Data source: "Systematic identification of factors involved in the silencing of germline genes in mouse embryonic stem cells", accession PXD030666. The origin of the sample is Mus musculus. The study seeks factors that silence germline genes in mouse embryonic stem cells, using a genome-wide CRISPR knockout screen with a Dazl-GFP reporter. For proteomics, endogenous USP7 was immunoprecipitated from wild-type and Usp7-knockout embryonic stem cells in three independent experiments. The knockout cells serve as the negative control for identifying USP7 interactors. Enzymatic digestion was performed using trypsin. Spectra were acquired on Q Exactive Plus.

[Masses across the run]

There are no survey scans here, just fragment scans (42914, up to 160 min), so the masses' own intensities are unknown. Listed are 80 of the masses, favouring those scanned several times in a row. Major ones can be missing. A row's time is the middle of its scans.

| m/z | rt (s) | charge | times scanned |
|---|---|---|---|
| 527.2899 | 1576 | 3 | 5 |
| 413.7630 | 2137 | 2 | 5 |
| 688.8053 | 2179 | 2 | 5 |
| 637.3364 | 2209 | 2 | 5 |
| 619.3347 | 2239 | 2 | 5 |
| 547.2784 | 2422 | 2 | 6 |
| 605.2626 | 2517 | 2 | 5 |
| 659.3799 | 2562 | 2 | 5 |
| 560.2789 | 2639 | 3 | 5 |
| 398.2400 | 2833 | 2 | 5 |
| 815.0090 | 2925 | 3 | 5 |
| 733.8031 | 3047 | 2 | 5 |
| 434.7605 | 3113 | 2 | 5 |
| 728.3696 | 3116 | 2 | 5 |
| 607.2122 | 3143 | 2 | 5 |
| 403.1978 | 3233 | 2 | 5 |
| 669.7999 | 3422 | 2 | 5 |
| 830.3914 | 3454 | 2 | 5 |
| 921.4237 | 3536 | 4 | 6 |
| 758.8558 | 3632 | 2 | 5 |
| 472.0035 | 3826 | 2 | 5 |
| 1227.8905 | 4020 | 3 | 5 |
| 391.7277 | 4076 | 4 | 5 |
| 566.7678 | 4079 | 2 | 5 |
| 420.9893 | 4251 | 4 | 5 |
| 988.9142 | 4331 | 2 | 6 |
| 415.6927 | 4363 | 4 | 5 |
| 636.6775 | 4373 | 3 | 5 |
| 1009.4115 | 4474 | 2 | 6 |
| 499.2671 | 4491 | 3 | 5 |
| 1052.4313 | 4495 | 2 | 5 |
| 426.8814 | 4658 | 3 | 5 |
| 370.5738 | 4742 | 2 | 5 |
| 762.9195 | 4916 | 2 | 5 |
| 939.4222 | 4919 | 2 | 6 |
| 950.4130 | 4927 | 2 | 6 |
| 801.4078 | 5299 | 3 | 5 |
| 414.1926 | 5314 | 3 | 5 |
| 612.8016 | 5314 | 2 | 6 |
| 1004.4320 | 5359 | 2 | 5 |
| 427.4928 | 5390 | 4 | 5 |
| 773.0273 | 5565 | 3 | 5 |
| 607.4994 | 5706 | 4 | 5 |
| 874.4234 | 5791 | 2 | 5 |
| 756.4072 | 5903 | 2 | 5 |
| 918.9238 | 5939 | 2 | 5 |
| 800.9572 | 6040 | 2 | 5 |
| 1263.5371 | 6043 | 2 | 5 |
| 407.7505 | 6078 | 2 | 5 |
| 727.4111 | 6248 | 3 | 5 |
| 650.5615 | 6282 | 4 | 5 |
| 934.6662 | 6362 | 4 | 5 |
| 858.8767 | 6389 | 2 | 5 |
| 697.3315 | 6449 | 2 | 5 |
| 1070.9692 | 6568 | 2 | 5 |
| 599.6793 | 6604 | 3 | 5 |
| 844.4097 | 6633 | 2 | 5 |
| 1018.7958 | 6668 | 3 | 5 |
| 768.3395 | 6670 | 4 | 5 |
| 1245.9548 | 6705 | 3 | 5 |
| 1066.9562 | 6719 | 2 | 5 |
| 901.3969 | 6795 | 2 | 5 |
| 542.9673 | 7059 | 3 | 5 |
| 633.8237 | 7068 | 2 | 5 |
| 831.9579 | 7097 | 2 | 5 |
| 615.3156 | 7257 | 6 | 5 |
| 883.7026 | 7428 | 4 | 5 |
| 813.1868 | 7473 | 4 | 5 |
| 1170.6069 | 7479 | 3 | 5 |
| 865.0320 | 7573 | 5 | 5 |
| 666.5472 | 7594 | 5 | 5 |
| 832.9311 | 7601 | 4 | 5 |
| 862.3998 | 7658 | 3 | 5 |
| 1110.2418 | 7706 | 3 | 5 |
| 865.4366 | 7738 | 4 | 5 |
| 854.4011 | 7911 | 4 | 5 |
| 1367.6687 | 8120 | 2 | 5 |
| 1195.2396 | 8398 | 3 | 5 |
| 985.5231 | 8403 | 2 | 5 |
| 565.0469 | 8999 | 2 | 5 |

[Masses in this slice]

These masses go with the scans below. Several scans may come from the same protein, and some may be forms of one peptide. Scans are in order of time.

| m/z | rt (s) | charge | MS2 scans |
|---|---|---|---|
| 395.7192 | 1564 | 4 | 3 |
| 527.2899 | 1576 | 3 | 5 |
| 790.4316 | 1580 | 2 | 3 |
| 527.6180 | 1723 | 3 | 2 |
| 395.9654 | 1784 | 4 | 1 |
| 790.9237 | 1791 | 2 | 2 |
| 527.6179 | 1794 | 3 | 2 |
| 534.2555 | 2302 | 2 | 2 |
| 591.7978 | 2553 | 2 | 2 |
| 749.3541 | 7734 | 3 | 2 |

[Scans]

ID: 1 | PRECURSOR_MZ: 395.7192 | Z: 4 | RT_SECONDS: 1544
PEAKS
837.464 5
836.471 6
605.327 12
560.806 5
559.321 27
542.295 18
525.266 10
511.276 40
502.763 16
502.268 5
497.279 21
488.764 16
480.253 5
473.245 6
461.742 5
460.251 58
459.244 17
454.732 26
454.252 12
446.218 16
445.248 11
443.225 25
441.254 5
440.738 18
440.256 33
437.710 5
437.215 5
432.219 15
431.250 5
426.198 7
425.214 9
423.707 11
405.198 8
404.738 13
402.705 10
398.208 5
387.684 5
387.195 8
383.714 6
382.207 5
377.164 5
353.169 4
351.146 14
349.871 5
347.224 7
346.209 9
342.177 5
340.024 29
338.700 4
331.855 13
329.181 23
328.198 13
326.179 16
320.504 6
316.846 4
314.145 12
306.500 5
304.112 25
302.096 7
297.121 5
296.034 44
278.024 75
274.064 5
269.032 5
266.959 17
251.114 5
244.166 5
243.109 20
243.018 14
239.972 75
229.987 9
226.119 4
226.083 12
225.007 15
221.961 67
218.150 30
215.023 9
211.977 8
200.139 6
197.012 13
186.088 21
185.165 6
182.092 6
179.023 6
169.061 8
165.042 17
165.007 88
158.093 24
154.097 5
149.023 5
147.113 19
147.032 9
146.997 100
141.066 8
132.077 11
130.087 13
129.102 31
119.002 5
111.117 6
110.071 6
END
Rank 1: NADKHKDVIVNQAK [confident]
Protein: Echinoderm microtubule-associated protein-like 4 (Eml4, Q3UMY5)
Annotated peaks: {"y1": 147.113, "y2": 218.150, "y3": 346.209, "y4": 460.251, "y5": 559.321, "b2": 186.088, "b7²⁺": 405.198, "b8²⁺": 454.732, "b9²⁺": 511.276, "b10²⁺": 560.806, "y1-H2O": 129.102, "y1-NH3": 130.087, "y2-H2O": 200.139, "y3-H2O": 328.198, "y3-NH3": 329.181, "y4-NH3": 443.225, "y5-NH3": 542.295, "b2-NH3": 169.061, "b8-NH3²⁺": 446.218, "b9-H2O²⁺": 502.268, "b9-NH3²⁺": 502.763, "a2": 158.093, "internal-NQA": 314.145, "internal-VNQ": 342.177, "internal-HKDV": 480.253, "imm. H": 110.071}

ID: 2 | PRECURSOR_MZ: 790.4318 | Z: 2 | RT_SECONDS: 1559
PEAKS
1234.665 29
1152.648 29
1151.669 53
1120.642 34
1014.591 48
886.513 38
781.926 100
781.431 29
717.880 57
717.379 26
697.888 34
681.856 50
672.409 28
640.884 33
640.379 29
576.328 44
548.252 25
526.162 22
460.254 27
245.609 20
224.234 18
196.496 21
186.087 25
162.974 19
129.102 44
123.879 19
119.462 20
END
Rank 1: NADKHKDVIVNQAK [confident]
Protein: Echinoderm microtubule-associated protein-like 4 (Eml4, Q3UMY5)
Annotated peaks: {"y4": 460.254, "y6": 672.409, "y8": 886.513, "y9": 1014.591, "y10": 1151.669, "y10²⁺": 576.328, "y11²⁺": 640.379, "y12²⁺": 697.888, "b2": 186.087, "b11": 1234.665, "b12²⁺": 681.856, "b13²⁺": 717.379, "y1-H2O": 129.102, "b5-H2O": 548.252, "p-H2O²⁺": 781.431, "p-NH3²⁺": 781.926, "y11²⁺ isotope": 640.884}

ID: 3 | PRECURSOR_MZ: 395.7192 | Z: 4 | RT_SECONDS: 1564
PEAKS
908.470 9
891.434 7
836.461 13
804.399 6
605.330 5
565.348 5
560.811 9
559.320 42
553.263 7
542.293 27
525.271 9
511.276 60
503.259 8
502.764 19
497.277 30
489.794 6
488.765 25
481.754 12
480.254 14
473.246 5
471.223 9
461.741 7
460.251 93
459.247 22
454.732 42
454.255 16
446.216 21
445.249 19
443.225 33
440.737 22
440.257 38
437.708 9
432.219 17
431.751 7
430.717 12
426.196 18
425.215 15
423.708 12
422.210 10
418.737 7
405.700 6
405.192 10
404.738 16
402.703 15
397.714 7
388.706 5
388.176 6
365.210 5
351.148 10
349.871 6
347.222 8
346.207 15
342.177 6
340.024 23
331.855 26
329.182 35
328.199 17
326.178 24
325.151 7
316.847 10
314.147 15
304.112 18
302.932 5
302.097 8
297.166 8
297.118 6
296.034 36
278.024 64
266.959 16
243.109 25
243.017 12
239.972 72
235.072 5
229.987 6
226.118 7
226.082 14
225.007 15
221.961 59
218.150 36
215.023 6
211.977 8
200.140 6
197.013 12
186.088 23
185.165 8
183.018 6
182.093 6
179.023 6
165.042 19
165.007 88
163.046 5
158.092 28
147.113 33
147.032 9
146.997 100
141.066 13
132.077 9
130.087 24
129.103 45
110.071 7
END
The same precursor as scan 1 and at about the same time. The peaks in common include that scan's b8²⁺, b9²⁺, b10²⁺, y1, y2, y3, y4 and y5.
Rank 1: NADKHKDVIVNQAK [confident]
Protein: Echinoderm microtubule-associated protein-like 4 (Eml4, Q3UMY5)
Annotated peaks: {"y1": 147.113, "y2": 218.150, "y3": 346.207, "y4": 460.251, "y5": 559.320, "b2": 186.088, "b8²⁺": 454.732, "b9²⁺": 511.276, "b10²⁺": 560.811, "y1-H2O": 129.103, "y1-NH3": 130.087, "y2-H2O": 200.140, "y3-H2O": 328.199, "y3-NH3": 329.182, "y4-NH3": 443.225, "y5-NH3": 542.293, "b8-NH3": 891.434, "b8-NH3²⁺": 446.216, "b9-NH3²⁺": 502.764, "a2": 158.092, "internal-NQA": 314.147, "internal-VNQ": 342.177, "internal-HKDV": 480.254, "imm. H": 110.071}

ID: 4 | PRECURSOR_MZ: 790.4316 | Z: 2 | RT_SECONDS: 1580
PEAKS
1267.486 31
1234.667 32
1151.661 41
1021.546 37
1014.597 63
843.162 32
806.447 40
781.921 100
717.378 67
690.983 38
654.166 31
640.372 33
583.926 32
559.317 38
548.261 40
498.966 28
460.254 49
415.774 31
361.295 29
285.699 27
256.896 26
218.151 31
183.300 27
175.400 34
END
Same precursor as scan 2 and at about the same time. Recurring here: scan 2's b11, b13²⁺, y4, y9, y10 and y11²⁺.
Rank 1: NADKHKDVIVNQAK [confident]
Protein: Echinoderm microtubule-associated protein-like 4 (Eml4, Q3UMY5)
Annotated peaks: {"y2": 218.151, "y4": 460.254, "y5": 559.317, "y9": 1014.597, "y10": 1151.661, "y11²⁺": 640.372, "b9": 1021.546, "b11": 1234.667, "b13²⁺": 717.378, "b5-H2O": 548.261, "p-NH3²⁺": 781.921}

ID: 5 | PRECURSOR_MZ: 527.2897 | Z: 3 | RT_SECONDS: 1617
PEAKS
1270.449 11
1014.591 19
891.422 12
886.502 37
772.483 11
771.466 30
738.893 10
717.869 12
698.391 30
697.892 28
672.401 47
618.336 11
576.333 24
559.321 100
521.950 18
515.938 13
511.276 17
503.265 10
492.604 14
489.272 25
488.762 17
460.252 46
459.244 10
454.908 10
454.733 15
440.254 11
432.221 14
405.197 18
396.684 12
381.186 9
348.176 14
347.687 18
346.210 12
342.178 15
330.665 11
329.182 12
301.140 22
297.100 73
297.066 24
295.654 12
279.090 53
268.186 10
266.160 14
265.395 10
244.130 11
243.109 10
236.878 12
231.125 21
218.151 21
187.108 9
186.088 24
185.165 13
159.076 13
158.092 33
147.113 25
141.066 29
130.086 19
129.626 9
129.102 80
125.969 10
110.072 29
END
The same neutral mass as scan 1, at another charge. The peaks in common include that scan's b7²⁺, b8²⁺, b9²⁺, y1, y2, y3, y4 and y5.
Rank 1: NADKHKDVIVNQAK [confident]
Protein: Echinoderm microtubule-associated protein-like 4 (Eml4, Q3UMY5)
Annotated peaks: {"y1": 147.113, "y2": 218.151, "y3": 346.210, "y4": 460.252, "y5": 559.321, "y6": 672.401, "y7": 771.466, "y8": 886.502, "y9": 1014.591, "y10²⁺": 576.333, "y12²⁺": 697.892, "b2": 186.088, "b6²⁺": 347.687, "b7²⁺": 405.197, "b8²⁺": 454.733, "b9²⁺": 511.276, "y1-H2O": 129.102, "y1-NH3": 130.086, "y3-NH3": 329.182, "b7-NH3²⁺": 396.684, "b8-NH3": 891.422, "a2": 158.092, "internal-NQ": 243.109, "internal-DK": 244.130, "internal-KH": 266.160, "internal-VNQ": 342.178, "internal-DKH": 381.186, "imm. H": 110.072, "y12²⁺ isotope": 698.391}

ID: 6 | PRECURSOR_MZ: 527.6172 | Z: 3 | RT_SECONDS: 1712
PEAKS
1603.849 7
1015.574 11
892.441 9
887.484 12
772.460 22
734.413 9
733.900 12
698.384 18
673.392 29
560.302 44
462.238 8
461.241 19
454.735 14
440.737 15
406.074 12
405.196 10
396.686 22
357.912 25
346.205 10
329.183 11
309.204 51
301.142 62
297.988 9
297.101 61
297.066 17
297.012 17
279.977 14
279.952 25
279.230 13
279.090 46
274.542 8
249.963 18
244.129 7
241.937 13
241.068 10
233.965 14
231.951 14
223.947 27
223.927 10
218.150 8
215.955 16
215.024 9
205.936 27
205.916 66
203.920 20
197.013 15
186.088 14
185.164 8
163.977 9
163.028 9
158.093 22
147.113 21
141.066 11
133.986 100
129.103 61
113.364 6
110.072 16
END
Against scan 2, this peptide measures about 0.98 Da heavier. Recurring here: scan 2's b2. Moved by the same mass, divided by the ion's charge: that scan's y4 to 461.241, y6 to 673.392, y8 to 887.484, y9 to 1015.574, y12²⁺ to 698.384.
Rank 1: NADKHKDVIVN[+0.9840]QAK [confident]
Protein: Echinoderm microtubule-associated protein-like 4 (Eml4, Q3UMY5)
Annotated peaks: {"y1": 147.113, "y2": 218.150, "y3": 346.205, "y4": 461.241, "y5": 560.302, "y6": 673.392, "y7": 772.460, "y8": 887.484, "y9": 1015.574, "y12²⁺": 698.384, "y13²⁺": 733.900, "b2": 186.088, "b7²⁺": 405.196, "b8²⁺": 454.735, "y1-H2O": 129.103, "y3-NH3": 329.183, "b7-NH3²⁺": 396.686, "a2": 158.093, "imm. H": 110.072}

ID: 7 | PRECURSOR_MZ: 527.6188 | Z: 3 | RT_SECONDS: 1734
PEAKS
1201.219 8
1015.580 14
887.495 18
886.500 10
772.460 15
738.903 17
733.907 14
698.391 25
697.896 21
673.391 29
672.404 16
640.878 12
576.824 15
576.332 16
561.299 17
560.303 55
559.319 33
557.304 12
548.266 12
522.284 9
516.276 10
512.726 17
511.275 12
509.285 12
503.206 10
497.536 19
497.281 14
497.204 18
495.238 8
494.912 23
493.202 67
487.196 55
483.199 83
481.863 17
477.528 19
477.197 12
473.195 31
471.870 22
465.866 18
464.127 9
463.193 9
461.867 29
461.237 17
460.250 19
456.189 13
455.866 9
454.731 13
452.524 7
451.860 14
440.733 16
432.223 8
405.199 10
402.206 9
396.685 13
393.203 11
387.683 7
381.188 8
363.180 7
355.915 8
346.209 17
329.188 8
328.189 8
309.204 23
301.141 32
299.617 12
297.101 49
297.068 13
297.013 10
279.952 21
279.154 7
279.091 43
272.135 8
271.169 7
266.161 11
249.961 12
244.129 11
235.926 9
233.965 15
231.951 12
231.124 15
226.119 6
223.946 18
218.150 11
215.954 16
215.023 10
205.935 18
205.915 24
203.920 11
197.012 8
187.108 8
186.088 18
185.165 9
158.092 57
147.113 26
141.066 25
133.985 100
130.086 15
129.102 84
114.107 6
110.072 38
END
Same precursor as scan 6 and at about the same time. Recurring here: that scan's y4, y5, y6, y7, y8, y9, y12²⁺ and y13²⁺.
Rank 1: NADKHKDVIVN[+0.9840]QAK [probable]
Protein: Echinoderm microtubule-associated protein-like 4 (Eml4, Q3UMY5)
Annotated peaks: {"y1": 147.113, "y2": 218.150, "y3": 346.209, "y4": 461.237, "y4²⁺": 231.124, "y5": 560.303, "y6": 673.391, "y7": 772.460, "y8": 887.495, "y9": 1015.580, "y10²⁺": 576.824, "y11²⁺": 640.878, "y12²⁺": 698.391, "y13²⁺": 733.907, "b2": 186.088, "b7²⁺": 405.199, "b8²⁺": 454.731, "b9²⁺": 511.275, "y1-H2O": 129.102, "y1-NH3": 130.086, "y3-NH3": 329.188, "b5-H2O": 548.266, "b7-NH3²⁺": 396.685, "a2": 158.092, "internal-DVI": 328.189, "internal-DKH": 381.188, "internal-DKHK": 509.285, "imm. H": 110.072}

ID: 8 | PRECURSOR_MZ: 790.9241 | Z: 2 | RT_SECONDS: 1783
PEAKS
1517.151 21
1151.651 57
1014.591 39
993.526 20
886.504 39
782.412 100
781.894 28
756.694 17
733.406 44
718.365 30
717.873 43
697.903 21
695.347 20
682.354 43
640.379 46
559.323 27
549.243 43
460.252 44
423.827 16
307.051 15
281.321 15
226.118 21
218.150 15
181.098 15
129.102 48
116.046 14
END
Relative to scan 2, the neutral mass is about 0.98 Da heavier. The peaks in common include that scan's y4, y8, y9, y10, y11²⁺ and y12²⁺. Shifted by that mass, divided by the ion's charge: scan 2's b12²⁺ to 682.354, b13²⁺ to 717.873.
Rank 1: N[+0.9840]ADKHKDVIVNQAK [confident]
Protein: Echinoderm microtubule-associated protein-like 4 (Eml4, Q3UMY5)
Annotated peaks: {"y2": 218.150, "y4": 460.252, "y5": 559.323, "y8": 886.504, "y9": 1014.591, "y10": 1151.651, "y11²⁺": 640.379, "y12²⁺": 697.903, "y13²⁺": 733.406, "b6": 695.347, "b12²⁺": 682.354, "b13²⁺": 717.873, "y1-H2O": 129.102, "b5-H2O": 549.243, "p-NH3²⁺": 782.412}

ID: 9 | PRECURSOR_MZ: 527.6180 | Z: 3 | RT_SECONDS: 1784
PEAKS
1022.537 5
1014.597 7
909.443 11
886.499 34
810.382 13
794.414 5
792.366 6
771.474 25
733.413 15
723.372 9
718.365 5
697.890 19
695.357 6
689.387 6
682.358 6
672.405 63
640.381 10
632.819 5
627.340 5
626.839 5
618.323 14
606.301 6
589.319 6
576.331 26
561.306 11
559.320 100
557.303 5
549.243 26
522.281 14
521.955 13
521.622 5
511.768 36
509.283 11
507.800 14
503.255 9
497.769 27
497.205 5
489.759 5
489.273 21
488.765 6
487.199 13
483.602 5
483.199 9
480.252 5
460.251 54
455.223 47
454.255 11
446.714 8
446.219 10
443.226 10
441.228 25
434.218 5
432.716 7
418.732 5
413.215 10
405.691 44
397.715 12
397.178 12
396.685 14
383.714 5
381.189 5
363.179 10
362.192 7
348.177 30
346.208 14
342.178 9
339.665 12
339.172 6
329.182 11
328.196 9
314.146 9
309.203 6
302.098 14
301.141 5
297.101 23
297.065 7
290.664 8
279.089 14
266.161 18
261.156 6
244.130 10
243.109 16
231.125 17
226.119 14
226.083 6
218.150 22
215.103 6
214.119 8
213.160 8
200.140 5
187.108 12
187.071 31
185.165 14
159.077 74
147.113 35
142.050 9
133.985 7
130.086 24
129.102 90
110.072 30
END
Same neutral mass as scan 8, in a different charge state and at about the same time. Recurring here: scan 8's y2, y4, y5, y8, y9, y11²⁺, y12²⁺ and y13²⁺.
Rank 1: N[+0.9840]ADKHKDVIVNQAK [confident]
Protein: Echinoderm microtubule-associated protein-like 4 (Eml4, Q3UMY5)
Annotated peaks: {"y1": 147.113, "y2": 218.150, "y3": 346.208, "y4": 460.251, "y5": 559.320, "y6": 672.405, "y7": 771.474, "y8": 886.499, "y9": 1014.597, "y9²⁺": 507.800, "y10²⁺": 576.331, "y11²⁺": 640.381, "y12²⁺": 697.890, "y13²⁺": 733.413, "y13³⁺": 489.273, "b2": 187.071, "b3": 302.098, "b6²⁺": 348.177, "b7": 810.382, "b7²⁺": 405.691, "b8": 909.443, "b8²⁺": 455.223, "b9": 1022.537, "b9²⁺": 511.768, "b10²⁺": 561.306, "b11²⁺": 618.323, "b12²⁺": 682.358, "y1-H2O": 129.102, "y1-NH3": 130.086, "y2-H2O": 200.140, "y3-NH3": 329.182, "y4-NH3": 443.226, "y6-NH3²⁺": 328.196, "b5-H2O": 549.243, "b6-H2O²⁺": 339.172, "b6-NH3²⁺": 339.665, "b7-H2O": 792.366, "b7-H2O²⁺": 396.685, "b7-NH3²⁺": 397.178, "b8-H2O²⁺": 446.219, "b8-NH3²⁺": 446.714, "b9-NH3²⁺": 503.255, "a2": 159.077, "internal-VI-CO": 185.165, "internal-DV-CO": 187.108, "internal-VI": 213.160, "internal-VN": 214.119, "internal-DV": 215.103, "internal-NQ": 243.109, "internal-DK": 244.130, "internal-KH": 266.161, "internal-NQA": 314.146, "internal-VNQ": 342.178, "internal-DKH": 381.189, "internal-VNQA": 413.215, "internal-DKHK": 509.283, "imm. H": 110.072}

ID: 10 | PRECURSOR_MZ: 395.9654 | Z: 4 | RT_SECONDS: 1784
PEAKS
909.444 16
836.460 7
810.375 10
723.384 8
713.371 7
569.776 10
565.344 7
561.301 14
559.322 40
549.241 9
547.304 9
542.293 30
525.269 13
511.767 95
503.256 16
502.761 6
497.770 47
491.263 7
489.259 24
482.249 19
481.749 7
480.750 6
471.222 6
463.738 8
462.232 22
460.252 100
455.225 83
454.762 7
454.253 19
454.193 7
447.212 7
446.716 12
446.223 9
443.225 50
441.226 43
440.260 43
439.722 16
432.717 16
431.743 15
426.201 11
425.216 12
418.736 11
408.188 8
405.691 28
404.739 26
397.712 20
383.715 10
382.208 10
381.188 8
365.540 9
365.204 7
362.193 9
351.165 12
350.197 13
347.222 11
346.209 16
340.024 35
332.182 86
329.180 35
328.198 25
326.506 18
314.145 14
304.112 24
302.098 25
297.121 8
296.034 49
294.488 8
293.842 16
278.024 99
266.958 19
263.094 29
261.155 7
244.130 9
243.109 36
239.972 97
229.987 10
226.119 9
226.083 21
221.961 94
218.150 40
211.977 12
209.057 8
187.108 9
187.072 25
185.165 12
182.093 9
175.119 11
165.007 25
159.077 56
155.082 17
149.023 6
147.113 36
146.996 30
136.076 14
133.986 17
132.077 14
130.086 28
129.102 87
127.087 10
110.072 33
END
Same neutral mass as scan 9, in a different charge state and at about the same time. Shared peaks include scan 9's b8²⁺, b9²⁺, b10²⁺, y1, y2, y3, y4 and y5.
Rank 1: N[+0.9840]ADKHKDVIVNQAK [probable]
Protein: Echinoderm microtubule-associated protein-like 4 (Eml4, Q3UMY5)
Annotated peaks: {"y1": 147.113, "y2": 218.150, "y3": 346.209, "y4": 460.252, "y5": 559.322, "b2": 187.072, "b3": 302.098, "b7": 810.375, "b7²⁺": 405.691, "b8": 909.444, "b8²⁺": 455.225, "b9²⁺": 511.767, "b10²⁺": 561.301, "y1-H2O": 129.102, "y1-NH3": 130.086, "y3-H2O": 328.198, "y3-NH3": 329.180, "y4-NH3": 443.225, "y5-NH3": 542.293, "b5-H2O": 549.241, "b8-H2O²⁺": 446.223, "b8-NH3²⁺": 446.716, "b9-H2O²⁺": 502.761, "b9-NH3²⁺": 503.256, "a2": 159.077, "internal-NQA": 314.145, "internal-DKH": 381.188, "imm. H": 110.072}

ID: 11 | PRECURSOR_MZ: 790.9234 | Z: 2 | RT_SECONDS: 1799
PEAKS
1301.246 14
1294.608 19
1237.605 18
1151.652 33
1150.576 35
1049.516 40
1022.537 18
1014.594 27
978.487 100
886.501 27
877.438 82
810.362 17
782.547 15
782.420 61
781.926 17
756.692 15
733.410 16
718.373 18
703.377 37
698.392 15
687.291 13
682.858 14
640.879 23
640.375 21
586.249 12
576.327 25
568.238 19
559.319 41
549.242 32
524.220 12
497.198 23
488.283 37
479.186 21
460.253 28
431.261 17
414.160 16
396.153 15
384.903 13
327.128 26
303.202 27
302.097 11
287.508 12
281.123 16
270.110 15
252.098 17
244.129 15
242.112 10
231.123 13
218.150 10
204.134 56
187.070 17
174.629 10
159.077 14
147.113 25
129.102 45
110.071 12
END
Same neutral mass as scan 9, at another charge and at about the same time. Recurring here: scan 9's y2, y4, y5, y8, y9, y10²⁺, y11²⁺ and y13²⁺.
Rank 1: N[+0.9840]ADKHKDVIVNQAK [confident]
Protein: Echinoderm microtubule-associated protein-like 4 (Eml4, Q3UMY5)
Annotated peaks: {"y1": 147.113, "y2": 218.150, "y4": 460.253, "y5": 559.319, "y8": 886.501, "y9": 1014.594, "y10": 1151.652, "y10²⁺": 576.327, "y11²⁺": 640.375, "y13²⁺": 733.410, "b2": 187.070, "b3": 302.097, "b7": 810.362, "b9": 1022.537, "y1-H2O": 129.102, "b5-H2O": 549.242, "a2": 159.077, "p-H2O²⁺": 781.926, "p-NH3²⁺": 782.420, "imm. H": 110.071, "y11²⁺ isotope": 640.879}

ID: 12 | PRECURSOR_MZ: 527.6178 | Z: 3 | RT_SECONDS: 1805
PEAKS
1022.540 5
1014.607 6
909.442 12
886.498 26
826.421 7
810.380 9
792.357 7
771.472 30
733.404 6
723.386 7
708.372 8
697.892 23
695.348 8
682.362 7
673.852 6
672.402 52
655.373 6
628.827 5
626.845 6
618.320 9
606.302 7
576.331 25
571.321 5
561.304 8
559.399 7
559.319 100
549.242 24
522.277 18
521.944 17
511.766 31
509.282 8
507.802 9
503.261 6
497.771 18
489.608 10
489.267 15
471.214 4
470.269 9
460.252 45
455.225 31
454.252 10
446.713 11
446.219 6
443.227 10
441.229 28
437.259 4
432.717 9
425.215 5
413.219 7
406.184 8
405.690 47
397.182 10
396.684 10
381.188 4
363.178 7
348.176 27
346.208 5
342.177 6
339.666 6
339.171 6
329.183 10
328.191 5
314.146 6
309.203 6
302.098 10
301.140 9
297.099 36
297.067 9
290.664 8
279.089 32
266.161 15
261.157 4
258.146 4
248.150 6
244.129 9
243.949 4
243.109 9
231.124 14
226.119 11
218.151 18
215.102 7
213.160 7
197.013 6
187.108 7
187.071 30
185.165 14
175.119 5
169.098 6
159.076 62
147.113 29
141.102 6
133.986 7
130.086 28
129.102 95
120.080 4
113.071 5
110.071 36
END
The same precursor as scan 9 and at about the same time. The peaks in common include scan 9's y6, y7, y8, y9, y9²⁺, y10²⁺, y12²⁺ and y13²⁺.
Rank 1: N[+0.9840]ADKHKDVIVNQAK [confident]
Protein: Echinoderm microtubule-associated protein-like 4 (Eml4, Q3UMY5)
Annotated peaks: {"y1": 147.113, "y2": 218.151, "y3": 346.208, "y4": 460.252, "y5": 559.319, "y6": 672.402, "y7": 771.472, "y8": 886.498, "y9": 1014.607, "y9²⁺": 507.802, "y10²⁺": 576.331, "y12²⁺": 697.892, "y13²⁺": 733.404, "b2": 187.071, "b3": 302.098, "b6": 695.348, "b6²⁺": 348.176, "b7": 810.380, "b7²⁺": 405.690, "b8": 909.442, "b8²⁺": 455.225, "b9": 1022.540, "b9²⁺": 511.766, "b10²⁺": 561.304, "b11²⁺": 618.320, "y1-H2O": 129.102, "y1-NH3": 130.086, "y3-NH3": 329.183, "y4-NH3": 443.227, "y6-NH3": 655.373, "y6-NH3²⁺": 328.191, "b5-H2O": 549.242, "b6-H2O²⁺": 339.171, "b6-NH3²⁺": 339.666, "b7-H2O": 792.357, "b7-H2O²⁺": 396.684, "b7-NH3²⁺": 397.182, "b8-H2O²⁺": 446.219, "b8-NH3²⁺": 446.713, "a2": 159.076, "p-NH3³⁺": 521.944, "internal-VI-CO": 185.165, "internal-DV-CO": 187.108, "internal-VI": 213.160, "internal-DV": 215.102, "internal-NQ": 243.109, "internal-DK": 244.129, "internal-KH": 266.161, "internal-NQA": 314.146, "internal-VNQ": 342.177, "internal-DKH": 381.188, "internal-DKHK": 509.282, "imm. H": 110.071, "p-NH3³⁺ isotope": 522.277}

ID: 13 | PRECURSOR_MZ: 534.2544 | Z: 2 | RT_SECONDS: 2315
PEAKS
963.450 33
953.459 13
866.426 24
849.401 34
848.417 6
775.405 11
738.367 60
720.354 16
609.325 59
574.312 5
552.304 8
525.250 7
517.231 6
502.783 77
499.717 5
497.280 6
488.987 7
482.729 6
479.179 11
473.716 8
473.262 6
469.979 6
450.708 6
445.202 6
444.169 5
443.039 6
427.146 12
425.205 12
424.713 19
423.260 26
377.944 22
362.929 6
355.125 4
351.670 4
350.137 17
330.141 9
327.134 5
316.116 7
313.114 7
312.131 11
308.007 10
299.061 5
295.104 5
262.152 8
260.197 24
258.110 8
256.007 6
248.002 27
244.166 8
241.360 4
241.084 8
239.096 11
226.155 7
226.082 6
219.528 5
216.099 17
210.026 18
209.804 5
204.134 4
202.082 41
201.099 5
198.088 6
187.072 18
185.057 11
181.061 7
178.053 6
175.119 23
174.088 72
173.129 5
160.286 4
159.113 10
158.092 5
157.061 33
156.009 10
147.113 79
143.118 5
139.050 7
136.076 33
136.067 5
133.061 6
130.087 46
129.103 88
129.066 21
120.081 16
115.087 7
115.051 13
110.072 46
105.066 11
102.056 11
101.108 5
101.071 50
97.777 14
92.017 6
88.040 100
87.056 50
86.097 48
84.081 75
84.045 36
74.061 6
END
Rank 1: NSQEGEYIK [confident]
Protein: Echinoderm microtubule-associated protein-like 4 (Eml4, Q3UMY5)
Annotated peaks: {"y1": 147.113, "y2": 260.197, "y3": 423.260, "y4": 552.304, "y5": 609.325, "y6": 738.367, "y7": 866.426, "y8": 953.459, "b2": 202.082, "b3": 330.141, "y1-H2O": 129.103, "y1-NH3": 130.087, "y6-H2O": 720.354, "y7-H2O": 848.417, "y7-NH3": 849.401, "y7-H2O²⁺": 424.713, "y7-NH3²⁺": 425.205, "b2-NH3": 185.057, "b3-H2O": 312.131, "b3-NH3": 313.114, "a1": 87.056, "a2": 174.088, "p-H2O²⁺": 525.250, "internal-EGE": 316.116, "internal-GEY": 350.137, "internal-EGEY": 479.179, "imm. E-H2O": 84.045, "imm. K-NH3": 84.081, "imm. L/I": 86.097, "imm. Q": 101.071, "imm. K": 101.108, "imm. E": 102.056, "imm. Y": 136.076}

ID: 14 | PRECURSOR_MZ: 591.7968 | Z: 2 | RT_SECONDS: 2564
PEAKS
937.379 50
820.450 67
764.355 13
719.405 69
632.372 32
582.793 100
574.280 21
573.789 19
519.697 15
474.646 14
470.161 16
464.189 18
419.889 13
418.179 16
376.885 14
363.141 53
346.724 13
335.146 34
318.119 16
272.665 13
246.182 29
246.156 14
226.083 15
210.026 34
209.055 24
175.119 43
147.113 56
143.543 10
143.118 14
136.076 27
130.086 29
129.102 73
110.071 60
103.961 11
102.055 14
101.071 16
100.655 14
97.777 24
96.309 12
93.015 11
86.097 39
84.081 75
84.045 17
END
Rank 1: [-17.0265]-QNHTSSVSIAR [confident]
Protein: Echinoderm microtubule-associated protein-like 4 (Eml4, Q3UMY5)
Annotated peaks: {"y1": 175.119, "y2": 246.156, "y6": 632.372, "y7": 719.405, "y8": 820.450, "b2": 226.083, "b3": 363.141, "b4": 464.189, "b2-NH3": 209.055, "a1": 84.045, "a3": 335.146, "p-H2O²⁺": 582.793, "imm. L/I": 86.097, "imm. Q": 101.071, "imm. H": 110.071}

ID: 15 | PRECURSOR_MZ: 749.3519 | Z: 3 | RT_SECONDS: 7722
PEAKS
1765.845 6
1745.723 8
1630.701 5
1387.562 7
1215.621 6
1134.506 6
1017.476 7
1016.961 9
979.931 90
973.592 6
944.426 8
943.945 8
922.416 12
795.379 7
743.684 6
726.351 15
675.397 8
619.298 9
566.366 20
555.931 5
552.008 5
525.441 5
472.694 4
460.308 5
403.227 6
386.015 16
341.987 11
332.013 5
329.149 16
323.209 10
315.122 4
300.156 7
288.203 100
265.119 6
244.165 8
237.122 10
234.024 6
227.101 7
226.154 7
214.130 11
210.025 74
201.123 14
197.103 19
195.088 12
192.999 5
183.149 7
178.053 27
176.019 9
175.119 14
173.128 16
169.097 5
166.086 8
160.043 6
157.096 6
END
Rank 1: GRPITMFIPSDVDNYDDIR plus a sodium ion in place of a proton (+21.982 Da), site not determined [possible]
Protein: Echinoderm microtubule-associated protein-like 4 (Eml4, Q3UMY5), if the peptide is right
Annotated peaks: {"y1": 175.119, "y2": 288.203, "y3": 403.227, "y17²⁺": 1016.961, "b2": 214.130, "b11²⁺": 619.298, "b13²⁺": 726.351, "b16²⁺": 922.416, "b17²⁺": 979.931, "b2-NH3": 197.103, "p-NH3³⁺": 743.684}

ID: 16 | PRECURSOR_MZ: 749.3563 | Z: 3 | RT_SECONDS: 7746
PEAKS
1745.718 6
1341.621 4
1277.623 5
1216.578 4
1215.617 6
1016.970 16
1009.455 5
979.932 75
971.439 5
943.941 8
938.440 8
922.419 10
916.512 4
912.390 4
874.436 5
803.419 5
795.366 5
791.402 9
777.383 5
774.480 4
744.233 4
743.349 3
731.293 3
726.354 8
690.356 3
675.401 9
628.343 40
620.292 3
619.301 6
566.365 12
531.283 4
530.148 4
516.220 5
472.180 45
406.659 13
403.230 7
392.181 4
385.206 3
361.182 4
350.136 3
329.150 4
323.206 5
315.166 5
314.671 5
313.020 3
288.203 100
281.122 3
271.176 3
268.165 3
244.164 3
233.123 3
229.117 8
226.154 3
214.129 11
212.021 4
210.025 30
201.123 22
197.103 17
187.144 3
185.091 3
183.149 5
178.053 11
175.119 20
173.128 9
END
Rank 1: GRPITMFIPSDVDNYDDIR and a sodium ion in place of a proton (+21.982 Da), position not fixed by the fragments [possible]
Protein: Echinoderm microtubule-associated protein-like 4 (Eml4, Q3UMY5), if the peptide is right
Annotated peaks: {"y1": 175.119, "y2": 288.203, "y3": 403.230, "y6": 795.366, "y8²⁺": 516.220, "y17²⁺": 1016.970, "b2": 214.129, "b7": 803.419, "b8": 916.512, "b11": 1215.617, "b13²⁺": 726.354, "b16²⁺": 922.419, "b17²⁺": 979.932, "y2-NH3": 271.176, "b2-NH3": 197.103, "p-H2O³⁺": 743.349, "internal-PS": 185.091, "internal-DI-CO": 201.123, "internal-DI": 229.117, "internal-D[+21.9819]NYD": 530.148}

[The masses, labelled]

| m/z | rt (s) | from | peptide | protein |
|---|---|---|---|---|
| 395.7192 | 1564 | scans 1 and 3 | NADKHKDVIVNQAK | Eml4 |
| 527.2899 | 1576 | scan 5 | NADKHKDVIVNQAK | Eml4 |
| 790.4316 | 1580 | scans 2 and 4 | NADKHKDVIVNQAK | Eml4 |
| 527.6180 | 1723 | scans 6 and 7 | NADKHKDVIVN[+0.9840]QAK | Eml4 |
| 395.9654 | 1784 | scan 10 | N[+0.9840]ADKHKDVIVNQAK | Eml4 |
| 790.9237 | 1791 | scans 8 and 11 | N[+0.9840]ADKHKDVIVNQAK | Eml4 |
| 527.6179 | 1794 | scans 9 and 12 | N[+0.9840]ADKHKDVIVNQAK | Eml4 |
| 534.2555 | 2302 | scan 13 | NSQEGEYIK | Eml4 |
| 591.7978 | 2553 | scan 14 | [-17.0265]-QNHTSSVSIAR | Eml4 |
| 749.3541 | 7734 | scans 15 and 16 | GRPITMFIPSDVDNYDDIR with a sodium ion in place of a proton (+21.982 Da) (unlocalised) (only a guess) | Eml4, if the peptide is right |

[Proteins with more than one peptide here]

- Scans 1, 2, 3, 4, 5, 6, 7, 8, 9, 10, 11, 12, 13 and 14: 3 peptides of Echinoderm microtubule-associated protein-like 4 (Eml4, Q3UMY5). These scans cover residues 93-103, 211-224 and 231-239 of its 988 residues. Scans 15 and 16 may belong here too.